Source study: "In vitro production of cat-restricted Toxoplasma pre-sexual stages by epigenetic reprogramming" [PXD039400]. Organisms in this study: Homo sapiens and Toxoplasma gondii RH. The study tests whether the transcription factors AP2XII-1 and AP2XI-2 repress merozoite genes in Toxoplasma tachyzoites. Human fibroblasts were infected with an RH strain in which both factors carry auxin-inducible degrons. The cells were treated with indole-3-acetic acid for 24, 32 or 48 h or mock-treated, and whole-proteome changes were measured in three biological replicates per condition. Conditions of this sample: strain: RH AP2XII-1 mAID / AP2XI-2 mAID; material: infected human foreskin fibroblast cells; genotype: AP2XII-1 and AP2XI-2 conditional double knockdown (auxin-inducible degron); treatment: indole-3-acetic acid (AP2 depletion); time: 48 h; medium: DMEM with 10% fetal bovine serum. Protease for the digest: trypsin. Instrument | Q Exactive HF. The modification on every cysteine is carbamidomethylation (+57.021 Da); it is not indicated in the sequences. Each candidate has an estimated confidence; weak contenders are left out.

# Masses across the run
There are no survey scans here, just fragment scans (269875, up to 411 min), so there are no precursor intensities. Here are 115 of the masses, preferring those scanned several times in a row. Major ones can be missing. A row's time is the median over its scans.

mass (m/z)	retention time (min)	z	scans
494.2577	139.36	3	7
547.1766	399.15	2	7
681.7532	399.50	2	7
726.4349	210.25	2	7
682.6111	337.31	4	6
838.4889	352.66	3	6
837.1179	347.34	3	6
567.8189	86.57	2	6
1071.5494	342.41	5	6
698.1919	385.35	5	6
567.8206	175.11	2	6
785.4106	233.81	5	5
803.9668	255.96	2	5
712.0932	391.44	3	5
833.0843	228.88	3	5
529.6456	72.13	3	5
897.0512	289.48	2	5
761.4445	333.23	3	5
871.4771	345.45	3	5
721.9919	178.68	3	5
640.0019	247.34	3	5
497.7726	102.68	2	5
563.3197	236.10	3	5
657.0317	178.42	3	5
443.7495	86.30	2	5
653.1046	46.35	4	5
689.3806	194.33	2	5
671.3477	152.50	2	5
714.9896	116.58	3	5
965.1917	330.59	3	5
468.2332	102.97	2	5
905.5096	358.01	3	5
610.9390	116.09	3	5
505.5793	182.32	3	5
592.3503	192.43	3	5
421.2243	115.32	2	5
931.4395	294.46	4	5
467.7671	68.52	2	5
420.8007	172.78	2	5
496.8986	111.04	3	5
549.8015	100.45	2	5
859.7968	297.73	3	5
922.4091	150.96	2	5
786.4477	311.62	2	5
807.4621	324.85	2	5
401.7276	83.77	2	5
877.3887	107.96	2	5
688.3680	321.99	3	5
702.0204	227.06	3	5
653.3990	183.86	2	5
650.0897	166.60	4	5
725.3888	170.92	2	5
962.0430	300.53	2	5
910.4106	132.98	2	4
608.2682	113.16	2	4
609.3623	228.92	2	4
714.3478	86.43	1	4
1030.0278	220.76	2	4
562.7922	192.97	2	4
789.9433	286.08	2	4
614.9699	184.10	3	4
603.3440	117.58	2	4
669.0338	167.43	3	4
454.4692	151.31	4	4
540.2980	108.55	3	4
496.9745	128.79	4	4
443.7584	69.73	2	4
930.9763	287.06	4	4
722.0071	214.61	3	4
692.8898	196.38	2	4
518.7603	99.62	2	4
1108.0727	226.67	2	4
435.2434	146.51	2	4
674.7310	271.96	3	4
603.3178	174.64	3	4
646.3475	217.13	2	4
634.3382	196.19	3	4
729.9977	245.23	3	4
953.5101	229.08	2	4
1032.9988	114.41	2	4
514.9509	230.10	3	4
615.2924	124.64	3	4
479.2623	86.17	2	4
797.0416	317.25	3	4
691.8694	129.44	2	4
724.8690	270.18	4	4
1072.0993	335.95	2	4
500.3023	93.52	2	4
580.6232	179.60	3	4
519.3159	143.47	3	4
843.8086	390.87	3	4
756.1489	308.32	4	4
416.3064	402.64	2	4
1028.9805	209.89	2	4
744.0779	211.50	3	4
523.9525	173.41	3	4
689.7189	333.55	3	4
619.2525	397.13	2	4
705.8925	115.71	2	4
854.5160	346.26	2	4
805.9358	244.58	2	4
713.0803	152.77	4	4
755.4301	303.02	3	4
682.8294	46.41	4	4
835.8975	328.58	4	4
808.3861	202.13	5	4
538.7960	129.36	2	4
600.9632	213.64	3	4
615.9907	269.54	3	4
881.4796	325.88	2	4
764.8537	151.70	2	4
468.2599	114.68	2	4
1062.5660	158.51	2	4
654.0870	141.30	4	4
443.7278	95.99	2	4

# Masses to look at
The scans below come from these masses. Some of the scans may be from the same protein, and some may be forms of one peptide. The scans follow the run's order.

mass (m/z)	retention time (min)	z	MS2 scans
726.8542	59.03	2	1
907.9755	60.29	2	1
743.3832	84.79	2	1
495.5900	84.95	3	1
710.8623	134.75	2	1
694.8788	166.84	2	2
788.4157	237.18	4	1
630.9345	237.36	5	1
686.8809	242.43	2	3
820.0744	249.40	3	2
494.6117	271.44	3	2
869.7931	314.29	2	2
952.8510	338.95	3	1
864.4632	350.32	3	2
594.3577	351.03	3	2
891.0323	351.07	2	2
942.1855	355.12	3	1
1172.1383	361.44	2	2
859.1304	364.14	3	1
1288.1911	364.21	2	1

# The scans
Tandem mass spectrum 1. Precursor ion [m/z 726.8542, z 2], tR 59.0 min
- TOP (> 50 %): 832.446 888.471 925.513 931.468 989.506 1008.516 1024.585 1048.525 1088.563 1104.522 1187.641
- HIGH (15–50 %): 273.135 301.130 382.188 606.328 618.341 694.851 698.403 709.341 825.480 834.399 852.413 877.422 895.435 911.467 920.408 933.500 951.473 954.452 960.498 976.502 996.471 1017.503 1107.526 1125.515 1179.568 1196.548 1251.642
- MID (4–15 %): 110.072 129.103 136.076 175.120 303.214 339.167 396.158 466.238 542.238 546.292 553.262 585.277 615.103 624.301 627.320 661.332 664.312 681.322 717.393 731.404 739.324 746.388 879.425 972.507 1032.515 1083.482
Putative peptide: HYVTGM(ox)ILEM(ox)AR
Match confidence: fairly confident, 90%
Source protein: Coatomer alpha subunit, putative (BN1205_090650, B9QK32, Toxoplasma gondii)
Assignments: 110.072: immonium H | 136.076: immonium Y | 175.120: y(1) | 273.135: a(2) | 301.130: b(2) | 382.188: b(3)-H2O | 466.238: b(8) 2+ | 694.851: prec-CH4SO 2+ | 877.422: y(7)-H2O | 895.435: y(7) | 931.468: b(8) | 989.506: y(9)-CH4SO | 1251.642: y(11)-CH4SO

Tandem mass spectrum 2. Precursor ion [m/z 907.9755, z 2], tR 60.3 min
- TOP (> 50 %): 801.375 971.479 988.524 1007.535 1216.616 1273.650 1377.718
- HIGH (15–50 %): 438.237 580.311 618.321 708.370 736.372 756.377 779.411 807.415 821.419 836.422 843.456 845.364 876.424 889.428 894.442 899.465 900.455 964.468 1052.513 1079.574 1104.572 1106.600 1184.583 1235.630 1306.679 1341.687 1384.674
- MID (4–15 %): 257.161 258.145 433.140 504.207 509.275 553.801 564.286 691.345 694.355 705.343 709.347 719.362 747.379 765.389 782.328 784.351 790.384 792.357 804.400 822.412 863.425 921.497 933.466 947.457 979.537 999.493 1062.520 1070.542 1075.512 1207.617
Putative peptide: TALQQGHASLVEAAYQK
Match confidence: confident, 99%
Source protein: Coatomer alpha subunit, putative (BN1205_090650, B9QK32, Toxoplasma gondii)
Assignments: 257.161: y(2)-H2O | 258.145: y(2)-NH3 | 438.237: y(3) | 509.275: y(4) | 553.801: b(11) 2+ | 580.311: y(5) | 618.321: b(12) 2+ | 691.345: y(6)-H2O | 709.347: y(6) | 736.372: b(7) | 756.377: y(14)-H2O 2+ | 765.389: y(14) 2+ | 779.411: a(8) | 790.384: b(8)-NH3 | 807.415: b(8) | 876.424: b(9)-H2O | 894.442: b(9) | 899.465: prec-NH3 2+ | 921.497: y(8) | 979.537: a(10) | 1007.535: b(10) | 1079.574: y(10) | 1106.600: b(11) | 1216.616: y(11) | 1235.630: b(12) | 1273.650: y(12) | 1306.679: b(13) | 1377.718: b(14) | 1384.674: y(13)-NH3

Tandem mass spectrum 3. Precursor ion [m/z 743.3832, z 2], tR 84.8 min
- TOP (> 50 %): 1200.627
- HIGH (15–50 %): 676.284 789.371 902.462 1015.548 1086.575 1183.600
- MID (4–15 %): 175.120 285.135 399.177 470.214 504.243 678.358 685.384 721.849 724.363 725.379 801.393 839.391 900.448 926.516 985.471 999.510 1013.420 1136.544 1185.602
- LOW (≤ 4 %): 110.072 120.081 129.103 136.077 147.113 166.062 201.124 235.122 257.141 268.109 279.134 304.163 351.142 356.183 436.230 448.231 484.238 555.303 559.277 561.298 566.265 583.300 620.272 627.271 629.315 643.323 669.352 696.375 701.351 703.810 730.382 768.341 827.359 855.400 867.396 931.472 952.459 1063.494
Putative peptide: FHNALLLGDAEER selected as M+1
Match confidence: confident, 99%
Source protein: Coatomer alpha subunit, putative (BN1205_090650, B9QK32, Toxoplasma gondii)
Assignments: 110.072: immonium H | 120.081: immonium F | 175.120: y(1) | 257.141: a(2) | 285.135: b(2) | 304.163: y(2) | 399.177: b(3) | 436.230: int. HNAL | 470.214: b(4) | 504.243: y(4) | 555.303: a(5) | 566.265: b(5)-NH3 | 583.300: b(5) | 669.352: y(12) 2+ | 676.284: y(6) | 696.375: b(6) | 789.371: y(7) | 902.462: y(8) | 1015.548: y(9) | 1086.575: y(10) | 1183.600: y(11)-NH3 | 1200.627: y(11)

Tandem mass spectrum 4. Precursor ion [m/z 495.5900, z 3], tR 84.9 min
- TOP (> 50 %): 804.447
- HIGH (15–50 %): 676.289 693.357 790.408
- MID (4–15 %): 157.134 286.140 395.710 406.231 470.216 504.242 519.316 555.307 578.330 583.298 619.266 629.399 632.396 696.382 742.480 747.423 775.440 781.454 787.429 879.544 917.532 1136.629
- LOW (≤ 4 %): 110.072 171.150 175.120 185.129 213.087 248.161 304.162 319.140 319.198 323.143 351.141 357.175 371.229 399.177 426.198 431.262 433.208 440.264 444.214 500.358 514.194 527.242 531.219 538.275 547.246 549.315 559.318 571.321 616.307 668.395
Putative peptide: FHNALLLGDAEER
Match confidence: confident, 99%
Source protein: Coatomer alpha subunit, putative (BN1205_090650, B9QK32, Toxoplasma gondii)
Assignments: 110.072: immonium H | 175.120: y(1) | 286.140: int. LGD | 304.162: y(2) | 399.177: b(3) | 433.208: y(3) | 470.216: b(4) | 504.242: y(4) | 555.307: a(5) | 583.298: b(5) | 619.266: y(5) | 676.289: y(6) | 696.382: b(6)
Apparently also in the isolation window: ALGDLISATK, charge 2, m/z 494.79; its peaks: 185.129: b(2) | 248.161: y(2) | 319.198: y(3) | 357.175: b(4) | 406.231: y(4) | 519.316: y(5) | 632.396: y(6) | 747.423: y(7) | 804.447: y(8) | 917.532: y(9)

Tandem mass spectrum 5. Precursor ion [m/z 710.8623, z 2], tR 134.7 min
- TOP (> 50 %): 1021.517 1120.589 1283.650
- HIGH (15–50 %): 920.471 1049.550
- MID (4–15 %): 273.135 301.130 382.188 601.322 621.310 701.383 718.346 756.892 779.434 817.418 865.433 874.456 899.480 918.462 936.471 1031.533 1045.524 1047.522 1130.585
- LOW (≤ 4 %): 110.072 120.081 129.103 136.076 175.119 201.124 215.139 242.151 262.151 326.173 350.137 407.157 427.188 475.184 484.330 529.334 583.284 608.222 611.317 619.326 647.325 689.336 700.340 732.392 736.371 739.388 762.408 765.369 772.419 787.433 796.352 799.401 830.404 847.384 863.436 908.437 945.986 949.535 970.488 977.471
Putative peptide: HYVTGMILEMAR
Match confidence: confident, 99%
Source protein: Coatomer alpha subunit, putative (BN1205_090650, B9QK32, Toxoplasma gondii)
Assignments: 110.072: immonium H | 136.076: immonium Y | 175.119: y(1) | 201.124: int. VT | 273.135: a(2) | 301.130: b(2) | 382.188: b(3)-H2O | 619.326: y(5) | 920.471: y(8) | 1021.517: y(9) | 1120.589: y(10) | 1283.650: y(11)

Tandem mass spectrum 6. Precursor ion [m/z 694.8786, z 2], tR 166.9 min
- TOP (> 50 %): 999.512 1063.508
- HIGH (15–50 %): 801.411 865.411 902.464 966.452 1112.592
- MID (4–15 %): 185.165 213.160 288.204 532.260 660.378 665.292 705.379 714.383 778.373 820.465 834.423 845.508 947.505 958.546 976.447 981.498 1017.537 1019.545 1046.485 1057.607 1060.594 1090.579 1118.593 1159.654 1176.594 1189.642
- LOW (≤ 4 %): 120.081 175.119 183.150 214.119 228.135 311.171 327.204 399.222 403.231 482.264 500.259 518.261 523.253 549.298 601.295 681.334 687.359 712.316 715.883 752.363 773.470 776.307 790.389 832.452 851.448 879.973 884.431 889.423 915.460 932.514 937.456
Putative peptide: LVLPTSLM(ox)DDLR
Match confidence: confident, 99%
Source protein: Coatomer alpha subunit, putative (BN1205_090650, B9QK32, Toxoplasma gondii)
Assignments: 175.119: y(1) | 185.165: a(2) | 213.160: b(2) | 288.204: y(2) | 399.222: int. LPTS | 403.231: y(3) | 500.259: y(9)-CH4SO 2+ | 518.261: y(4) | 523.253: y(9)-H2O 2+ | 532.260: y(9) 2+ | 601.295: y(5)-CH4SO | 665.292: y(5) | 714.383: y(6)-CH4SO | 778.373: y(6) | 801.411: y(7)-CH4SO | 865.411: y(7) | 902.464: y(8)-CH4SO | 966.452: y(8) | 999.512: y(9)-CH4SO | 1046.485: y(9)-NH3 | 1063.508: y(9) | 1112.592: y(10)-CH4SO | 1176.594: y(10)

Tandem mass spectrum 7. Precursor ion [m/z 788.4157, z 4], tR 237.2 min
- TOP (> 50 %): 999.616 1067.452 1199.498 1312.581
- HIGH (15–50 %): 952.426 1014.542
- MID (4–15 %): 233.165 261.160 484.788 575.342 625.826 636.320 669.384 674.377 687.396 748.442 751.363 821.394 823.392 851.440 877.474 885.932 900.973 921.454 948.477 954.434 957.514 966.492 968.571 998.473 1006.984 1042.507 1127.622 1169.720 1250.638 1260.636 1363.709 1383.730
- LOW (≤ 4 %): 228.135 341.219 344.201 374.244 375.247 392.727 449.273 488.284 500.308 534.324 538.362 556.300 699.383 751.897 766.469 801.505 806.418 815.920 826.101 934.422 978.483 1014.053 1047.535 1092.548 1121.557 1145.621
Putative peptide: HVLHSIPLAVAGNAEEEQQIHEFIEIAR
Match confidence: confident, 99%
Source protein: Coatomer alpha subunit, putative (BN1205_090650, B9QK32, Toxoplasma gondii)
Assignments: 228.135: int. VAG | 344.201: b(6) 2+ | 392.727: b(7) 2+ | 449.273: b(8) 2+ | 484.788: b(9) 2+ | 488.284: y(4) | 534.324: b(10) 2+ | 556.300: b(5)-H2O | 669.384: b(6)-H2O | 687.396: b(6) | 748.442: y(6) | 877.474: y(7) | 885.932: y(14) 2+ | 921.454: y(15) 2+ | 948.477: b(18) 2+ | 968.571: b(9) | 978.483: y(16) 2+ | 998.473: y(17)-NH3 2+ | 1006.984: y(17) 2+ | 1014.542: y(8) | 1042.507: y(18) 2+ | 1127.622: y(9) | 1383.730: y(11)

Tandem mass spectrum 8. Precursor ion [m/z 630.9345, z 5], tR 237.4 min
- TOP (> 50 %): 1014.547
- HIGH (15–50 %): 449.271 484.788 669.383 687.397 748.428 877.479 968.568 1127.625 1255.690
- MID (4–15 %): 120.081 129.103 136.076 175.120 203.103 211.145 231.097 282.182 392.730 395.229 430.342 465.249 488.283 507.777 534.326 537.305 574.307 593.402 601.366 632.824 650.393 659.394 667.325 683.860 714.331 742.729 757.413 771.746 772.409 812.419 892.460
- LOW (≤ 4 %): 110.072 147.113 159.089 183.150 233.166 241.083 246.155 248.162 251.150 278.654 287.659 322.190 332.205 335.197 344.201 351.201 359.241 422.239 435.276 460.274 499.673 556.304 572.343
The same neutral mass as scan 7, at another charge and at about the same time. The peaks in common include scan 7's b(9), b(9) 2+, b(10) 2+, y(4), y(6), y(7), y(8) and y(9).
Putative peptide: HVLHSIPLAVAGNAEEEQQIHEFIEIAR
Match confidence: confident, 99%
Source protein: Coatomer alpha subunit, putative (BN1205_090650, B9QK32, Toxoplasma gondii)
Assignments: 110.072: immonium H | 120.081: immonium F | 175.120: y(1) | 183.150: int. IP-CO | 211.145: int. IP | 246.155: y(2) | 251.150: int. LH | 278.654: b(5)-H2O 2+ | 282.182: int. PLA | 287.659: b(5) 2+ | 332.205: b(3)-H2O | 335.197: b(6)-H2O 2+ | 344.201: b(6) 2+ | 359.241: y(3) | 392.730: b(7) 2+ | 449.271: b(8) 2+ | 484.788: b(9) 2+ | 488.283: y(4) | 507.777: y(8) 2+ | 534.326: b(10) 2+ | 556.304: b(5)-H2O | 574.307: b(5) | 601.366: y(5) | 669.383: b(6)-H2O | 683.860: y(11)-NH3 2+ | 687.397: b(6) | 748.428: y(6) | 812.419: y(13)-H2O 2+ | 877.479: y(7) | 968.568: b(9) | 1014.547: y(8) | 1127.625: y(9) | 1255.690: y(10)

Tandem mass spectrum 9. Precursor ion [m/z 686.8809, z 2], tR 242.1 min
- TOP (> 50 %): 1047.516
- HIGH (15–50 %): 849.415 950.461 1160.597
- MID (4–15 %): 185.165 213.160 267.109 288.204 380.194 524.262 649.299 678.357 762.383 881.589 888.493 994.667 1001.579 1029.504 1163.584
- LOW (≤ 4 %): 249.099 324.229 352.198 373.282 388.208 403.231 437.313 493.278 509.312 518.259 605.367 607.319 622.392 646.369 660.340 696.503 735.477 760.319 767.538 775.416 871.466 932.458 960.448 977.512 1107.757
Relative to scan 6, the neutral mass is about 16.00 Da lighter. Shared peaks include scan 6's b(2), y(2), y(3) and y(4). Shifted by that mass: scan 6's y(5) to 649.299, y(6) to 762.383, y(7) to 849.415, y(8) to 950.461, y(9) to 1047.516.
Putative peptide: LVLPTSLMDDLR
Match confidence: confident, 99%
Source protein: Coatomer alpha subunit, putative (BN1205_090650, B9QK32, Toxoplasma gondii)
Assignments: 185.165: a(2) | 213.160: b(2) | 288.204: y(2) | 403.231: y(3) | 518.259: y(4) | 524.262: y(9) 2+ | 649.299: y(5) | 762.383: y(6) | 849.415: y(7) | 932.458: y(8)-H2O | 950.461: y(8) | 1029.504: y(9)-H2O | 1047.516: y(9) | 1160.597: y(10)

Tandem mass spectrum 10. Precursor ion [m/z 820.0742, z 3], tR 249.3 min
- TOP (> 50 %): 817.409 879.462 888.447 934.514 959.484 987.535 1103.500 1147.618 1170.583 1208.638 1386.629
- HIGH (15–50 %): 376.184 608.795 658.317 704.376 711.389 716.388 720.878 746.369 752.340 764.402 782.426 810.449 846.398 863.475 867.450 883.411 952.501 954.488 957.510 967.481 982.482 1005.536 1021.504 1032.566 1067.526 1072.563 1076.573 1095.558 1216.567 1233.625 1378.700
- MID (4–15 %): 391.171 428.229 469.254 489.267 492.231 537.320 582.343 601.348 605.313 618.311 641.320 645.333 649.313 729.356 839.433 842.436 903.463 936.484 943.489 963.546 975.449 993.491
Putative peptide: FHLALEVGSMDDALAAAQEINDK
Match confidence: confident, 99%
Source protein: Coatomer alpha subunit, putative (BN1205_090650, B9QK32, Toxoplasma gondii)
Assignments: 376.184: y(3) | 469.254: b(4) | 489.267: y(4) | 582.343: b(5) | 618.311: y(5) | 711.389: b(6) | 746.369: y(6) | 810.449: b(7) | 817.409: y(7) | 888.447: y(8) | 936.484: b(9)-H2O | 954.488: b(9) | 959.484: y(9) | 1067.526: b(10)-H2O | 1072.563: y(10) | 1386.629: b(13)

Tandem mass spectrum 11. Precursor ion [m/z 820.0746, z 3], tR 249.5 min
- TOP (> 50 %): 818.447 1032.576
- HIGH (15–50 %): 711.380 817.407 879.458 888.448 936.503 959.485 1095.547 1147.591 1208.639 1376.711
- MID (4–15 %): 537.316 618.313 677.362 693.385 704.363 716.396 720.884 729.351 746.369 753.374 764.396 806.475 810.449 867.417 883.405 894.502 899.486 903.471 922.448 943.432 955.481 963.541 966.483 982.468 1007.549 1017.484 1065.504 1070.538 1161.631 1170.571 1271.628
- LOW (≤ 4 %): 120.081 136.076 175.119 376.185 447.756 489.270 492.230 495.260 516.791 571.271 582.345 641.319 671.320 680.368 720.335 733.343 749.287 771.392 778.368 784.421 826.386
Same precursor as scan 10 and at about the same time. Shared peaks include scan 10's b(7), y(3), y(4), y(5), y(6), y(7), y(8) and y(9).
Putative peptide: FHLALEVGSMDDALAAAQEINDK
Match confidence: fairly confident, 90%
Source protein: Coatomer alpha subunit, putative (BN1205_090650, B9QK32, Toxoplasma gondii)
Assignments: 120.081: immonium F | 376.185: y(3) | 489.270: y(4) | 582.345: b(5) | 618.313: y(5) | 711.380: b(6) | 729.351: y(6)-NH3 | 746.369: y(6) | 810.449: b(7) | 817.407: y(7) | 888.448: y(8) | 936.503: b(9)-H2O | 959.485: y(9)

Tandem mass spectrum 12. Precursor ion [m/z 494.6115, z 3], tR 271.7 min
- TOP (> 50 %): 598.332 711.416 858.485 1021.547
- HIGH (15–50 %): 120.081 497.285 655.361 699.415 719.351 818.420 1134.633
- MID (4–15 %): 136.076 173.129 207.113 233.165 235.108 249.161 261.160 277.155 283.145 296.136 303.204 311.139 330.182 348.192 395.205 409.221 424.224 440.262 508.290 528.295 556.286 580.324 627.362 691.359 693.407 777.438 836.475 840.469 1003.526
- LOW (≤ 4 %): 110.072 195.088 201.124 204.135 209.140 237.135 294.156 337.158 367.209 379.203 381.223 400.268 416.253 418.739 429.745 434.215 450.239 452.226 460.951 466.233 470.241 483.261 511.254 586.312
Putative peptide: LSFLYFITGHVGK
Match confidence: confident, 99%
Source protein: Coatomer alpha subunit, putative (BN1205_090650, B9QK32, Toxoplasma gondii)
Assignments: 110.072: immonium H | 120.081: immonium F | 136.076: immonium Y | 173.129: a(2) | 195.088: int. GH | 201.124: b(2) | 204.135: y(2) | 207.113: int. SF-CO | 209.140: int. HV-CO | 233.165: int. FL-CO | 235.108: int. SF | 237.135: int. HV | 249.161: int. LY-CO | 261.160: int. FL | 277.155: int. LY | 283.145: int. YF-CO | 294.156: int. GHV | 296.136: int. TGH | 303.204: y(3) | 311.139: int. YF | 330.182: b(3)-H2O | 348.192: b(3) | 395.205: int. TGHV | 409.221: int. ITGH | 424.224: int. FLY | 429.745: y(8) 2+ | 440.262: y(4) | 497.285: y(5) | 511.254: int. SFLY | 580.324: y(6)-H2O | 598.332: y(6) | 693.407: y(7)-H2O | 711.416: y(7) | 840.469: y(8)-H2O | 858.485: y(8) | 1021.547: y(9) | 1134.633: y(10)

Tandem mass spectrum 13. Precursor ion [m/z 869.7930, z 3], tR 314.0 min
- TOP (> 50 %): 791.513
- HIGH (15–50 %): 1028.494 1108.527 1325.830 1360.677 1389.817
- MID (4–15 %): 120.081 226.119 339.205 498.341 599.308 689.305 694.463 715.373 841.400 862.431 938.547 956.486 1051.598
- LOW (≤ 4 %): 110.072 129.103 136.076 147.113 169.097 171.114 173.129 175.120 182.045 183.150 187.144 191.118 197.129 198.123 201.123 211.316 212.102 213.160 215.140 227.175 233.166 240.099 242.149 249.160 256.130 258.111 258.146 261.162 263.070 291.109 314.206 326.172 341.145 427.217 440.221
Putative peptide: DM(ox)PLDEFSPAVPQLLM(ox)PPVPILR
Match confidence: fairly confident, 90%
Source protein: Coatomer alpha subunit, putative (BN1205_090650, B9QK32, Toxoplasma gondii)
Assignments: 120.081: immonium F | 169.097: int. PA | 171.114: int. AV | 175.120: y(1) | 197.129: int. VP | 198.123: int. PQ-CO | 226.119: int. PQ | 227.175: int. LL | 242.149: int. QL | 256.130: int. SPA | 263.070: b(2) | 326.172: int. PLD | 339.205: int. PQL | 498.341: y(4) | 694.463: y(6) | 791.513: y(7) | 938.547: y(8) | 1325.830: y(12)-CH4SO | 1389.817: y(12)

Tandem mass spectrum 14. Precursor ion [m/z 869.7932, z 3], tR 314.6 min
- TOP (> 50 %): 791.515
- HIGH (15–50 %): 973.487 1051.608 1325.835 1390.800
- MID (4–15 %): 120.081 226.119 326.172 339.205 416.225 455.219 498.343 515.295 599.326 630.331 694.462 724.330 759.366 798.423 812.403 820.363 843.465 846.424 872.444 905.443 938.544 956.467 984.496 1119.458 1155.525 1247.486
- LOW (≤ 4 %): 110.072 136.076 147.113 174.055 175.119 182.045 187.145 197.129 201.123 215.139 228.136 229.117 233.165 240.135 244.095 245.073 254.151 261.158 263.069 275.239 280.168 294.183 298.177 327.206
Same precursor as scan 13. Shared peaks include scan 13's b(2), y(1), y(4), y(6), y(7) and y(8).
Putative peptide: DM(ox)PLDEFSPAVPQLLM(ox)PPVPILR
Match confidence: fairly confident, 90%
Source protein: Coatomer alpha subunit, putative (BN1205_090650, B9QK32, Toxoplasma gondii)
Assignments: 120.081: immonium F | 175.119: y(1) | 263.069: b(2) | 294.183: int. PPV | 326.172: int. PLD | 339.205: int. PQL | 498.343: y(4) | 599.326: int. PQLLM(ox) | 694.462: y(6) | 791.515: y(7) | 938.544: y(8) | 1119.458: b(10) | 1325.835: y(12)-CH4SO

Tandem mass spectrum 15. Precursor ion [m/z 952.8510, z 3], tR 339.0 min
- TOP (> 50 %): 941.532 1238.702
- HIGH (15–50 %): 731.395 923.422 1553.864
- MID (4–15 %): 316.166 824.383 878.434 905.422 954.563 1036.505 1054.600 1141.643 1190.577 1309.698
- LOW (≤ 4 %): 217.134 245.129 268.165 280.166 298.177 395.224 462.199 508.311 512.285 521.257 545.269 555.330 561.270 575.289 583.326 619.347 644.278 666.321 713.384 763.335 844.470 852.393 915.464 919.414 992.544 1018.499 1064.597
Putative peptide: VYQATW(diox)AALPGLPFAPSLPLPLSETGK
Match confidence: tentative, 40%
Source protein: Coatomer alpha subunit, putative (BN1205_090650, B9QK32, Toxoplasma gondii), if the peptide is right
Assignments: 245.129: b(2)-H2O | 268.165: int. LPG | 280.166: int. PSL-H2O | 298.177: int. PSL | 316.166: int. PFA | 462.199: int. ATW(diox)A | 508.311: int. PSLPL | 512.285: int. PGLPF | 521.257: y(5) | 545.269: b(5)-H2O | 583.326: int. PGLPFA | 713.384: y(7)-H2O | 731.395: y(7) | 763.335: b(6)-H2O | 844.470: y(8) | 852.393: b(7) | 905.422: b(8)-H2O | 923.422: b(8) | 941.532: y(9) | 1018.499: b(9)-H2O | 1036.505: b(9) | 1054.600: y(10) | 1141.643: y(11) | 1190.577: b(11) | 1238.702: y(12) | 1553.864: y(15)

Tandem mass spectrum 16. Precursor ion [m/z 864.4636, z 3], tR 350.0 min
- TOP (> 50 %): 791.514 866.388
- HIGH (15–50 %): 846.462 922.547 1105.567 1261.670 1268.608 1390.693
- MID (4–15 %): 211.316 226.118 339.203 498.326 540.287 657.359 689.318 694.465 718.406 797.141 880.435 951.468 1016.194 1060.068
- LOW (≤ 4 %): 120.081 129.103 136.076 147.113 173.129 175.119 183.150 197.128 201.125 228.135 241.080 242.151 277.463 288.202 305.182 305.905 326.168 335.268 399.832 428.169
Against scan 13, the neutral mass is about 15.99 Da lighter. Recurring here: scan 13's y(1), y(6) and y(7). Moved by the same mass: that scan's y(8) to 922.547.
Putative peptide: DM(ox)PLDEFSPAVPQLLMPPVPILR
Match confidence: fairly confident, 85%
Source protein: Coatomer alpha subunit, putative (BN1205_090650, B9QK32, Toxoplasma gondii)
Assignments: 120.081: immonium F | 175.119: y(1) | 288.202: y(2) | 326.168: int. PLD | 339.203: int. PQL | 694.465: y(6) | 791.514: y(7) | 922.547: y(8) | 1060.068: y(19) 2+

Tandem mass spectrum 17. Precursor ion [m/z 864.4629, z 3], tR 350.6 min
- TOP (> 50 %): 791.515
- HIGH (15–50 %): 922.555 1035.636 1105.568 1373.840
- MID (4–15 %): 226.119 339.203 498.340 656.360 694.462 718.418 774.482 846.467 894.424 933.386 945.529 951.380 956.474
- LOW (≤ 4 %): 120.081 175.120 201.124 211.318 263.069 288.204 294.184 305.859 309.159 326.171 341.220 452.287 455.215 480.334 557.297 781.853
The same precursor as scan 16. Recurring here: that scan's y(1), y(2), y(6), y(7) and y(8).
Putative peptide: DM(ox)PLDEFSPAVPQLLMPPVPILR
Match confidence: fairly confident, 90%
Source protein: Coatomer alpha subunit, putative (BN1205_090650, B9QK32, Toxoplasma gondii)
Assignments: 120.081: immonium F | 175.120: y(1) | 226.119: int. PQ | 263.069: b(2) | 288.204: y(2) | 294.184: int. PPV | 326.171: int. PLD | 339.203: int. PQL | 452.287: int. PQLL | 455.215: int. PLDE | 480.334: y(4)-H2O | 498.340: y(4) | 694.462: y(6) | 774.482: y(7)-NH3 | 791.515: y(7) | 922.555: y(8) | 951.380: b(8) | 1035.636: y(9) | 1373.840: y(12)

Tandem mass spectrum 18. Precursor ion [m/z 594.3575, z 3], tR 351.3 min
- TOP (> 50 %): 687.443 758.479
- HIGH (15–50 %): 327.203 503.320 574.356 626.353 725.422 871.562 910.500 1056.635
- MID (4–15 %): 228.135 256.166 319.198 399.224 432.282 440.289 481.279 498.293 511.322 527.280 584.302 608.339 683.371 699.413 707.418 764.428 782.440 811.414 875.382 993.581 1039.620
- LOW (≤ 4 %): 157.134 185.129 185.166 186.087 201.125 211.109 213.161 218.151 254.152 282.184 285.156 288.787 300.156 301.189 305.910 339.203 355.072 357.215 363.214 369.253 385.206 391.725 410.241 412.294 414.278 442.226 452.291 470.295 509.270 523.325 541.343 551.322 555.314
Putative peptide: VQVLADVGQLALAALTAK
Match confidence: confident, 99%
Source protein: Coatomer alpha subunit, putative (BN1205_090650, B9QK32, Toxoplasma gondii)
Assignments: 157.134: int. LA-CO | 185.129: int. LA | 185.166: int. VL-CO | 186.087: int. GQ | 201.125: y(2)-NH3 | 211.109: b(2)-NH3 | 213.161: int. VL | 218.151: y(2) | 228.135: b(2) | 256.166: int. ALA | 285.156: int. VGQ | 300.156: int. LAD | 301.189: y(3)-H2O | 319.198: y(3) | 327.203: b(3) | 357.215: int. AALT | 369.253: int. LALA | 399.224: int. VLAD | 412.294: a(4) | 414.278: y(4)-H2O | 432.282: y(4) | 440.289: b(4) | 503.320: y(5) | 511.322: b(5) | 574.356: y(6) | 608.339: b(6)-H2O | 626.353: b(6) | 687.443: y(7) | 707.418: b(7)-H2O | 725.422: b(7) | 758.479: y(8) | 764.428: b(8)-H2O | 782.440: b(8) | 871.562: y(9) | 910.500: b(9) | 1039.620: y(11)-NH3 | 1056.635: y(11)

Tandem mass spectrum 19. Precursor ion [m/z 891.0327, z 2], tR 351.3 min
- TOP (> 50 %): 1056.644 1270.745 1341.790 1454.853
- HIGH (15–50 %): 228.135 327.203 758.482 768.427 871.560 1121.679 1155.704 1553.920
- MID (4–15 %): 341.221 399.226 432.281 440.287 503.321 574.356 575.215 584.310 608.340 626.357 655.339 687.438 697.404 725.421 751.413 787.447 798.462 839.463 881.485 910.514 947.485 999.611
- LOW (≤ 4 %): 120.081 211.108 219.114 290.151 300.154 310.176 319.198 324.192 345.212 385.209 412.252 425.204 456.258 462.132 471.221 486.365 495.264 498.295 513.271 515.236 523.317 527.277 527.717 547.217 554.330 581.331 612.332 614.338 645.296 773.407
The same neutral mass as scan 18, in a different charge state and at about the same time. Shared peaks include that scan's y(3), y(4), y(5), y(6), y(7), y(8), y(9) and y(11).
Putative peptide: VQVLADVGQLALAALTAK
Match confidence: confident, 99%
Source protein: Coatomer alpha subunit, putative (BN1205_090650, B9QK32, Toxoplasma gondii)
Assignments: 211.108: b(2)-NH3 | 228.135: b(2) | 300.154: int. LAD | 310.176: b(3)-NH3 | 319.198: y(3) | 327.203: b(3) | 341.221: int. QVL | 399.226: int. VLAD | 432.281: y(4) | 440.287: b(4) | 503.321: y(5) | 574.356: y(6) | 608.340: b(6)-H2O | 626.357: b(6) | 687.438: y(7) | 725.421: b(7) | 758.482: y(8) | 871.560: y(9) | 910.514: b(9) | 999.611: y(10) | 1056.644: y(11) | 1155.704: y(12) | 1270.745: y(13) | 1341.790: y(14) | 1454.853: y(15) | 1553.920: y(16)

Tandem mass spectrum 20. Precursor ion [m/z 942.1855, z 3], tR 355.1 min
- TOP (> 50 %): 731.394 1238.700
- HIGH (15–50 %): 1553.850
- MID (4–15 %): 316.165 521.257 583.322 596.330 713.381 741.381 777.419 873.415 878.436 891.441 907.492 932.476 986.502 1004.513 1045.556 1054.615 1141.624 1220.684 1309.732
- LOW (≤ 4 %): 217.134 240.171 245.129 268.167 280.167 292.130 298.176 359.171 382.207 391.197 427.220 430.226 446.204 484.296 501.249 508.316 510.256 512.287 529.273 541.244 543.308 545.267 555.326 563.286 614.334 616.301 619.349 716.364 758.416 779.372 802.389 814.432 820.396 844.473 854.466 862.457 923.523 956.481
Putative peptide: VYQATWAALPGLPFAPSLPLPLSETGK
Match confidence: confident, 99%
Source protein: Coatomer alpha subunit, putative (BN1205_090650, B9QK32, Toxoplasma gondii)
Assignments: 245.129: b(2)-H2O | 268.167: int. LPG | 280.167: int. PSL-H2O | 292.130: int. YQ | 298.176: int. PSL | 316.165: int. PFA | 359.171: int. ATW | 391.197: b(3) | 427.220: int. PLSE | 508.316: int. PSLPL | 512.287: int. PGLPF | 521.257: y(5) | 545.267: b(5)-H2O | 563.286: b(5) | 583.322: int. PGLPFA | 713.381: y(7)-H2O | 731.394: y(7) | 777.419: y(15) 2+ | 802.389: b(7)-H2O | 820.396: b(7) | 844.473: y(8) | 873.415: b(8)-H2O | 891.441: b(8) | 923.523: y(9)-H2O | 986.502: b(9)-H2O | 1004.513: b(9) | 1054.615: y(10) | 1141.624: y(11) | 1220.684: y(12)-H2O | 1238.700: y(12) | 1309.732: y(13) | 1553.850: y(15)

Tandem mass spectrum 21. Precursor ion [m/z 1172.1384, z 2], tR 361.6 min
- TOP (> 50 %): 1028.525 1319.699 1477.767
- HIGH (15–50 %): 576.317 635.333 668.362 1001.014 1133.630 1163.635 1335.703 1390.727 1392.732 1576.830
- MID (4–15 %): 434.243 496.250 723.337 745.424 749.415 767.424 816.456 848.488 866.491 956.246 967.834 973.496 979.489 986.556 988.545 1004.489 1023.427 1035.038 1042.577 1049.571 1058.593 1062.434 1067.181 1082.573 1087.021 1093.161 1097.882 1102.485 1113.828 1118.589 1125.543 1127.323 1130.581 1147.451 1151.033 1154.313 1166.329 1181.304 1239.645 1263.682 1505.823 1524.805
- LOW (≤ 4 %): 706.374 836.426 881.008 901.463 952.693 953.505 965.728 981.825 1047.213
Putative peptide: GTPLVADLVSAGEFGLALDTLQR
Match confidence: fairly confident, 90%
Source protein: Coatomer alpha subunit, putative (BN1205_090650, B9QK32, Toxoplasma gondii)
Assignments: 745.424: y(6) | 749.415: b(8)-H2O | 767.424: b(8) | 816.456: y(7) | 848.488: b(9)-H2O | 866.491: b(9) | 986.556: y(9) | 1133.630: y(10) | 1163.635: prec-NH3 2+ | 1319.699: y(12) | 1390.727: y(13) | 1477.767: y(14) | 1576.830: y(15)

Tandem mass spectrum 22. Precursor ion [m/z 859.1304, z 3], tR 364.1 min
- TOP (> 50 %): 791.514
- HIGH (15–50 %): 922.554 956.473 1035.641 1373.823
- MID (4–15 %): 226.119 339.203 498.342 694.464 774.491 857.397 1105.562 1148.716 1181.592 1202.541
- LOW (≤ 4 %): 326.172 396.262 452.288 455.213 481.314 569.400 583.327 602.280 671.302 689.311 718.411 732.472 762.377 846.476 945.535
Against scan 17, the neutral mass is about 16.00 Da lighter. Recurring here: scan 17's y(4), y(6), y(7), y(8), y(9) and y(12).
Putative peptide: DMPLDEFSPAVPQLLMPPVPILR
Match confidence: fairly confident, 90%
Source protein: Coatomer alpha subunit, putative (BN1205_090650, B9QK32, Toxoplasma gondii)
Assignments: 226.119: int. PQ | 326.172: int. PLD | 339.203: int. PQL | 396.262: y(7) 2+ | 452.288: int. PQLL | 455.213: int. PLDE | 481.314: y(4)-NH3 | 498.342: y(4) | 583.327: int. PQLLM | 602.280: int. PLDEF | 689.311: int. PLDEFS | 694.464: y(6) | 774.491: y(7)-NH3 | 791.514: y(7) | 922.554: y(8) | 1035.641: y(9) | 1148.716: y(10) | 1202.541: b(11) | 1373.823: y(12)

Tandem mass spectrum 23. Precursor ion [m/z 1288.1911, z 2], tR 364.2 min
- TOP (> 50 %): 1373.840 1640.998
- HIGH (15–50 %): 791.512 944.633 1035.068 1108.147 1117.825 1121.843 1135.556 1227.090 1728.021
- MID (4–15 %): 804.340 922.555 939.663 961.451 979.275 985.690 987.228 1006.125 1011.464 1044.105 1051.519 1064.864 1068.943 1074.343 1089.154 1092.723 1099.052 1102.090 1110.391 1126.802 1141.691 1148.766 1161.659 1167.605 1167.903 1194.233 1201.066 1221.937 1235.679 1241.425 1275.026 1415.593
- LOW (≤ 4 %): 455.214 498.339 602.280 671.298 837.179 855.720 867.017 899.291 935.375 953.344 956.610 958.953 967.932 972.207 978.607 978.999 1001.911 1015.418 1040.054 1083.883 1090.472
Same neutral mass as scan 22, in a different charge state and at about the same time. Shared peaks include scan 22's y(4), y(7), y(8) and y(12).
Putative peptide: DMPLDEFSPAVPQLLMPPVPILR
Match confidence: fairly confident, 90%
Source protein: Coatomer alpha subunit, putative (BN1205_090650, B9QK32, Toxoplasma gondii)
Assignments: 455.214: int. PLDE | 498.339: y(4) | 602.280: int. PLDEF | 791.512: y(7) | 922.555: y(8) | 935.375: b(8) | 1373.840: y(12) | 1640.998: y(15) | 1728.021: y(16)

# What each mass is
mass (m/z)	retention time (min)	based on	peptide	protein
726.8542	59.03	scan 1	HYVTGM(ox)ILEM(ox)AR	Coatomer alpha subunit, putative (B9QK32)
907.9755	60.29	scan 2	TALQQGHASLVEAAYQK	Coatomer alpha subunit, putative (B9QK32)
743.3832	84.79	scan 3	FHNALLLGDAEER selected as M+1	Coatomer alpha subunit, putative (B9QK32)
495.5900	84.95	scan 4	FHNALLLGDAEER	Coatomer alpha subunit, putative (B9QK32)
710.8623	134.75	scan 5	HYVTGMILEMAR	Coatomer alpha subunit, putative (B9QK32)
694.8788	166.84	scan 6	LVLPTSLM(ox)DDLR	Coatomer alpha subunit, putative (B9QK32)
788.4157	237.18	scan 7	HVLHSIPLAVAGNAEEEQQIHEFIEIAR	Coatomer alpha subunit, putative (B9QK32)
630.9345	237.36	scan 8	HVLHSIPLAVAGNAEEEQQIHEFIEIAR	Coatomer alpha subunit, putative (B9QK32)
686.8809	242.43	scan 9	LVLPTSLMDDLR	Coatomer alpha subunit, putative (B9QK32)
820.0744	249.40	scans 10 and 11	FHLALEVGSMDDALAAAQEINDK	Coatomer alpha subunit, putative (B9QK32)
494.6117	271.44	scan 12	LSFLYFITGHVGK	Coatomer alpha subunit, putative (B9QK32)
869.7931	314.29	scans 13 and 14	DM(ox)PLDEFSPAVPQLLM(ox)PPVPILR	Coatomer alpha subunit, putative (B9QK32)
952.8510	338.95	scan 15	VYQATW(diox)AALPGLPFAPSLPLPLSETGK (only a guess)	Coatomer alpha subunit, putative (B9QK32), if the peptide is right
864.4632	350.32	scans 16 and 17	DM(ox)PLDEFSPAVPQLLMPPVPILR	Coatomer alpha subunit, putative (B9QK32)
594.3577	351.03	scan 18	VQVLADVGQLALAALTAK	Coatomer alpha subunit, putative (B9QK32)
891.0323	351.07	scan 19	VQVLADVGQLALAALTAK	Coatomer alpha subunit, putative (B9QK32)
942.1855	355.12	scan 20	VYQATWAALPGLPFAPSLPLPLSETGK	Coatomer alpha subunit, putative (B9QK32)
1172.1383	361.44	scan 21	GTPLVADLVSAGEFGLALDTLQR	Coatomer alpha subunit, putative (B9QK32)
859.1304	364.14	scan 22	DMPLDEFSPAVPQLLMPPVPILR	Coatomer alpha subunit, putative (B9QK32)
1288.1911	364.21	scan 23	DMPLDEFSPAVPQLLMPPVPILR	Coatomer alpha subunit, putative (B9QK32)

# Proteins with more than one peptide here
- Scans 1, 2, 3, 4, 5, 6, 7, 8, 9, 10, 11, 12, 13, 14, 16, 17, 18, 19, 20, 21, 22 and 23: 11 peptides of Coatomer alpha subunit, putative (BN1205_090650, B9QK32, Toxoplasma gondii). These scans cover residues 705-727, 736-752, 759-771, 789-819, 836-858, 999-1021, 1038-1064, 1074-1085 and 1105-1144 of its 1300 residues. Scan 15 may belong here too.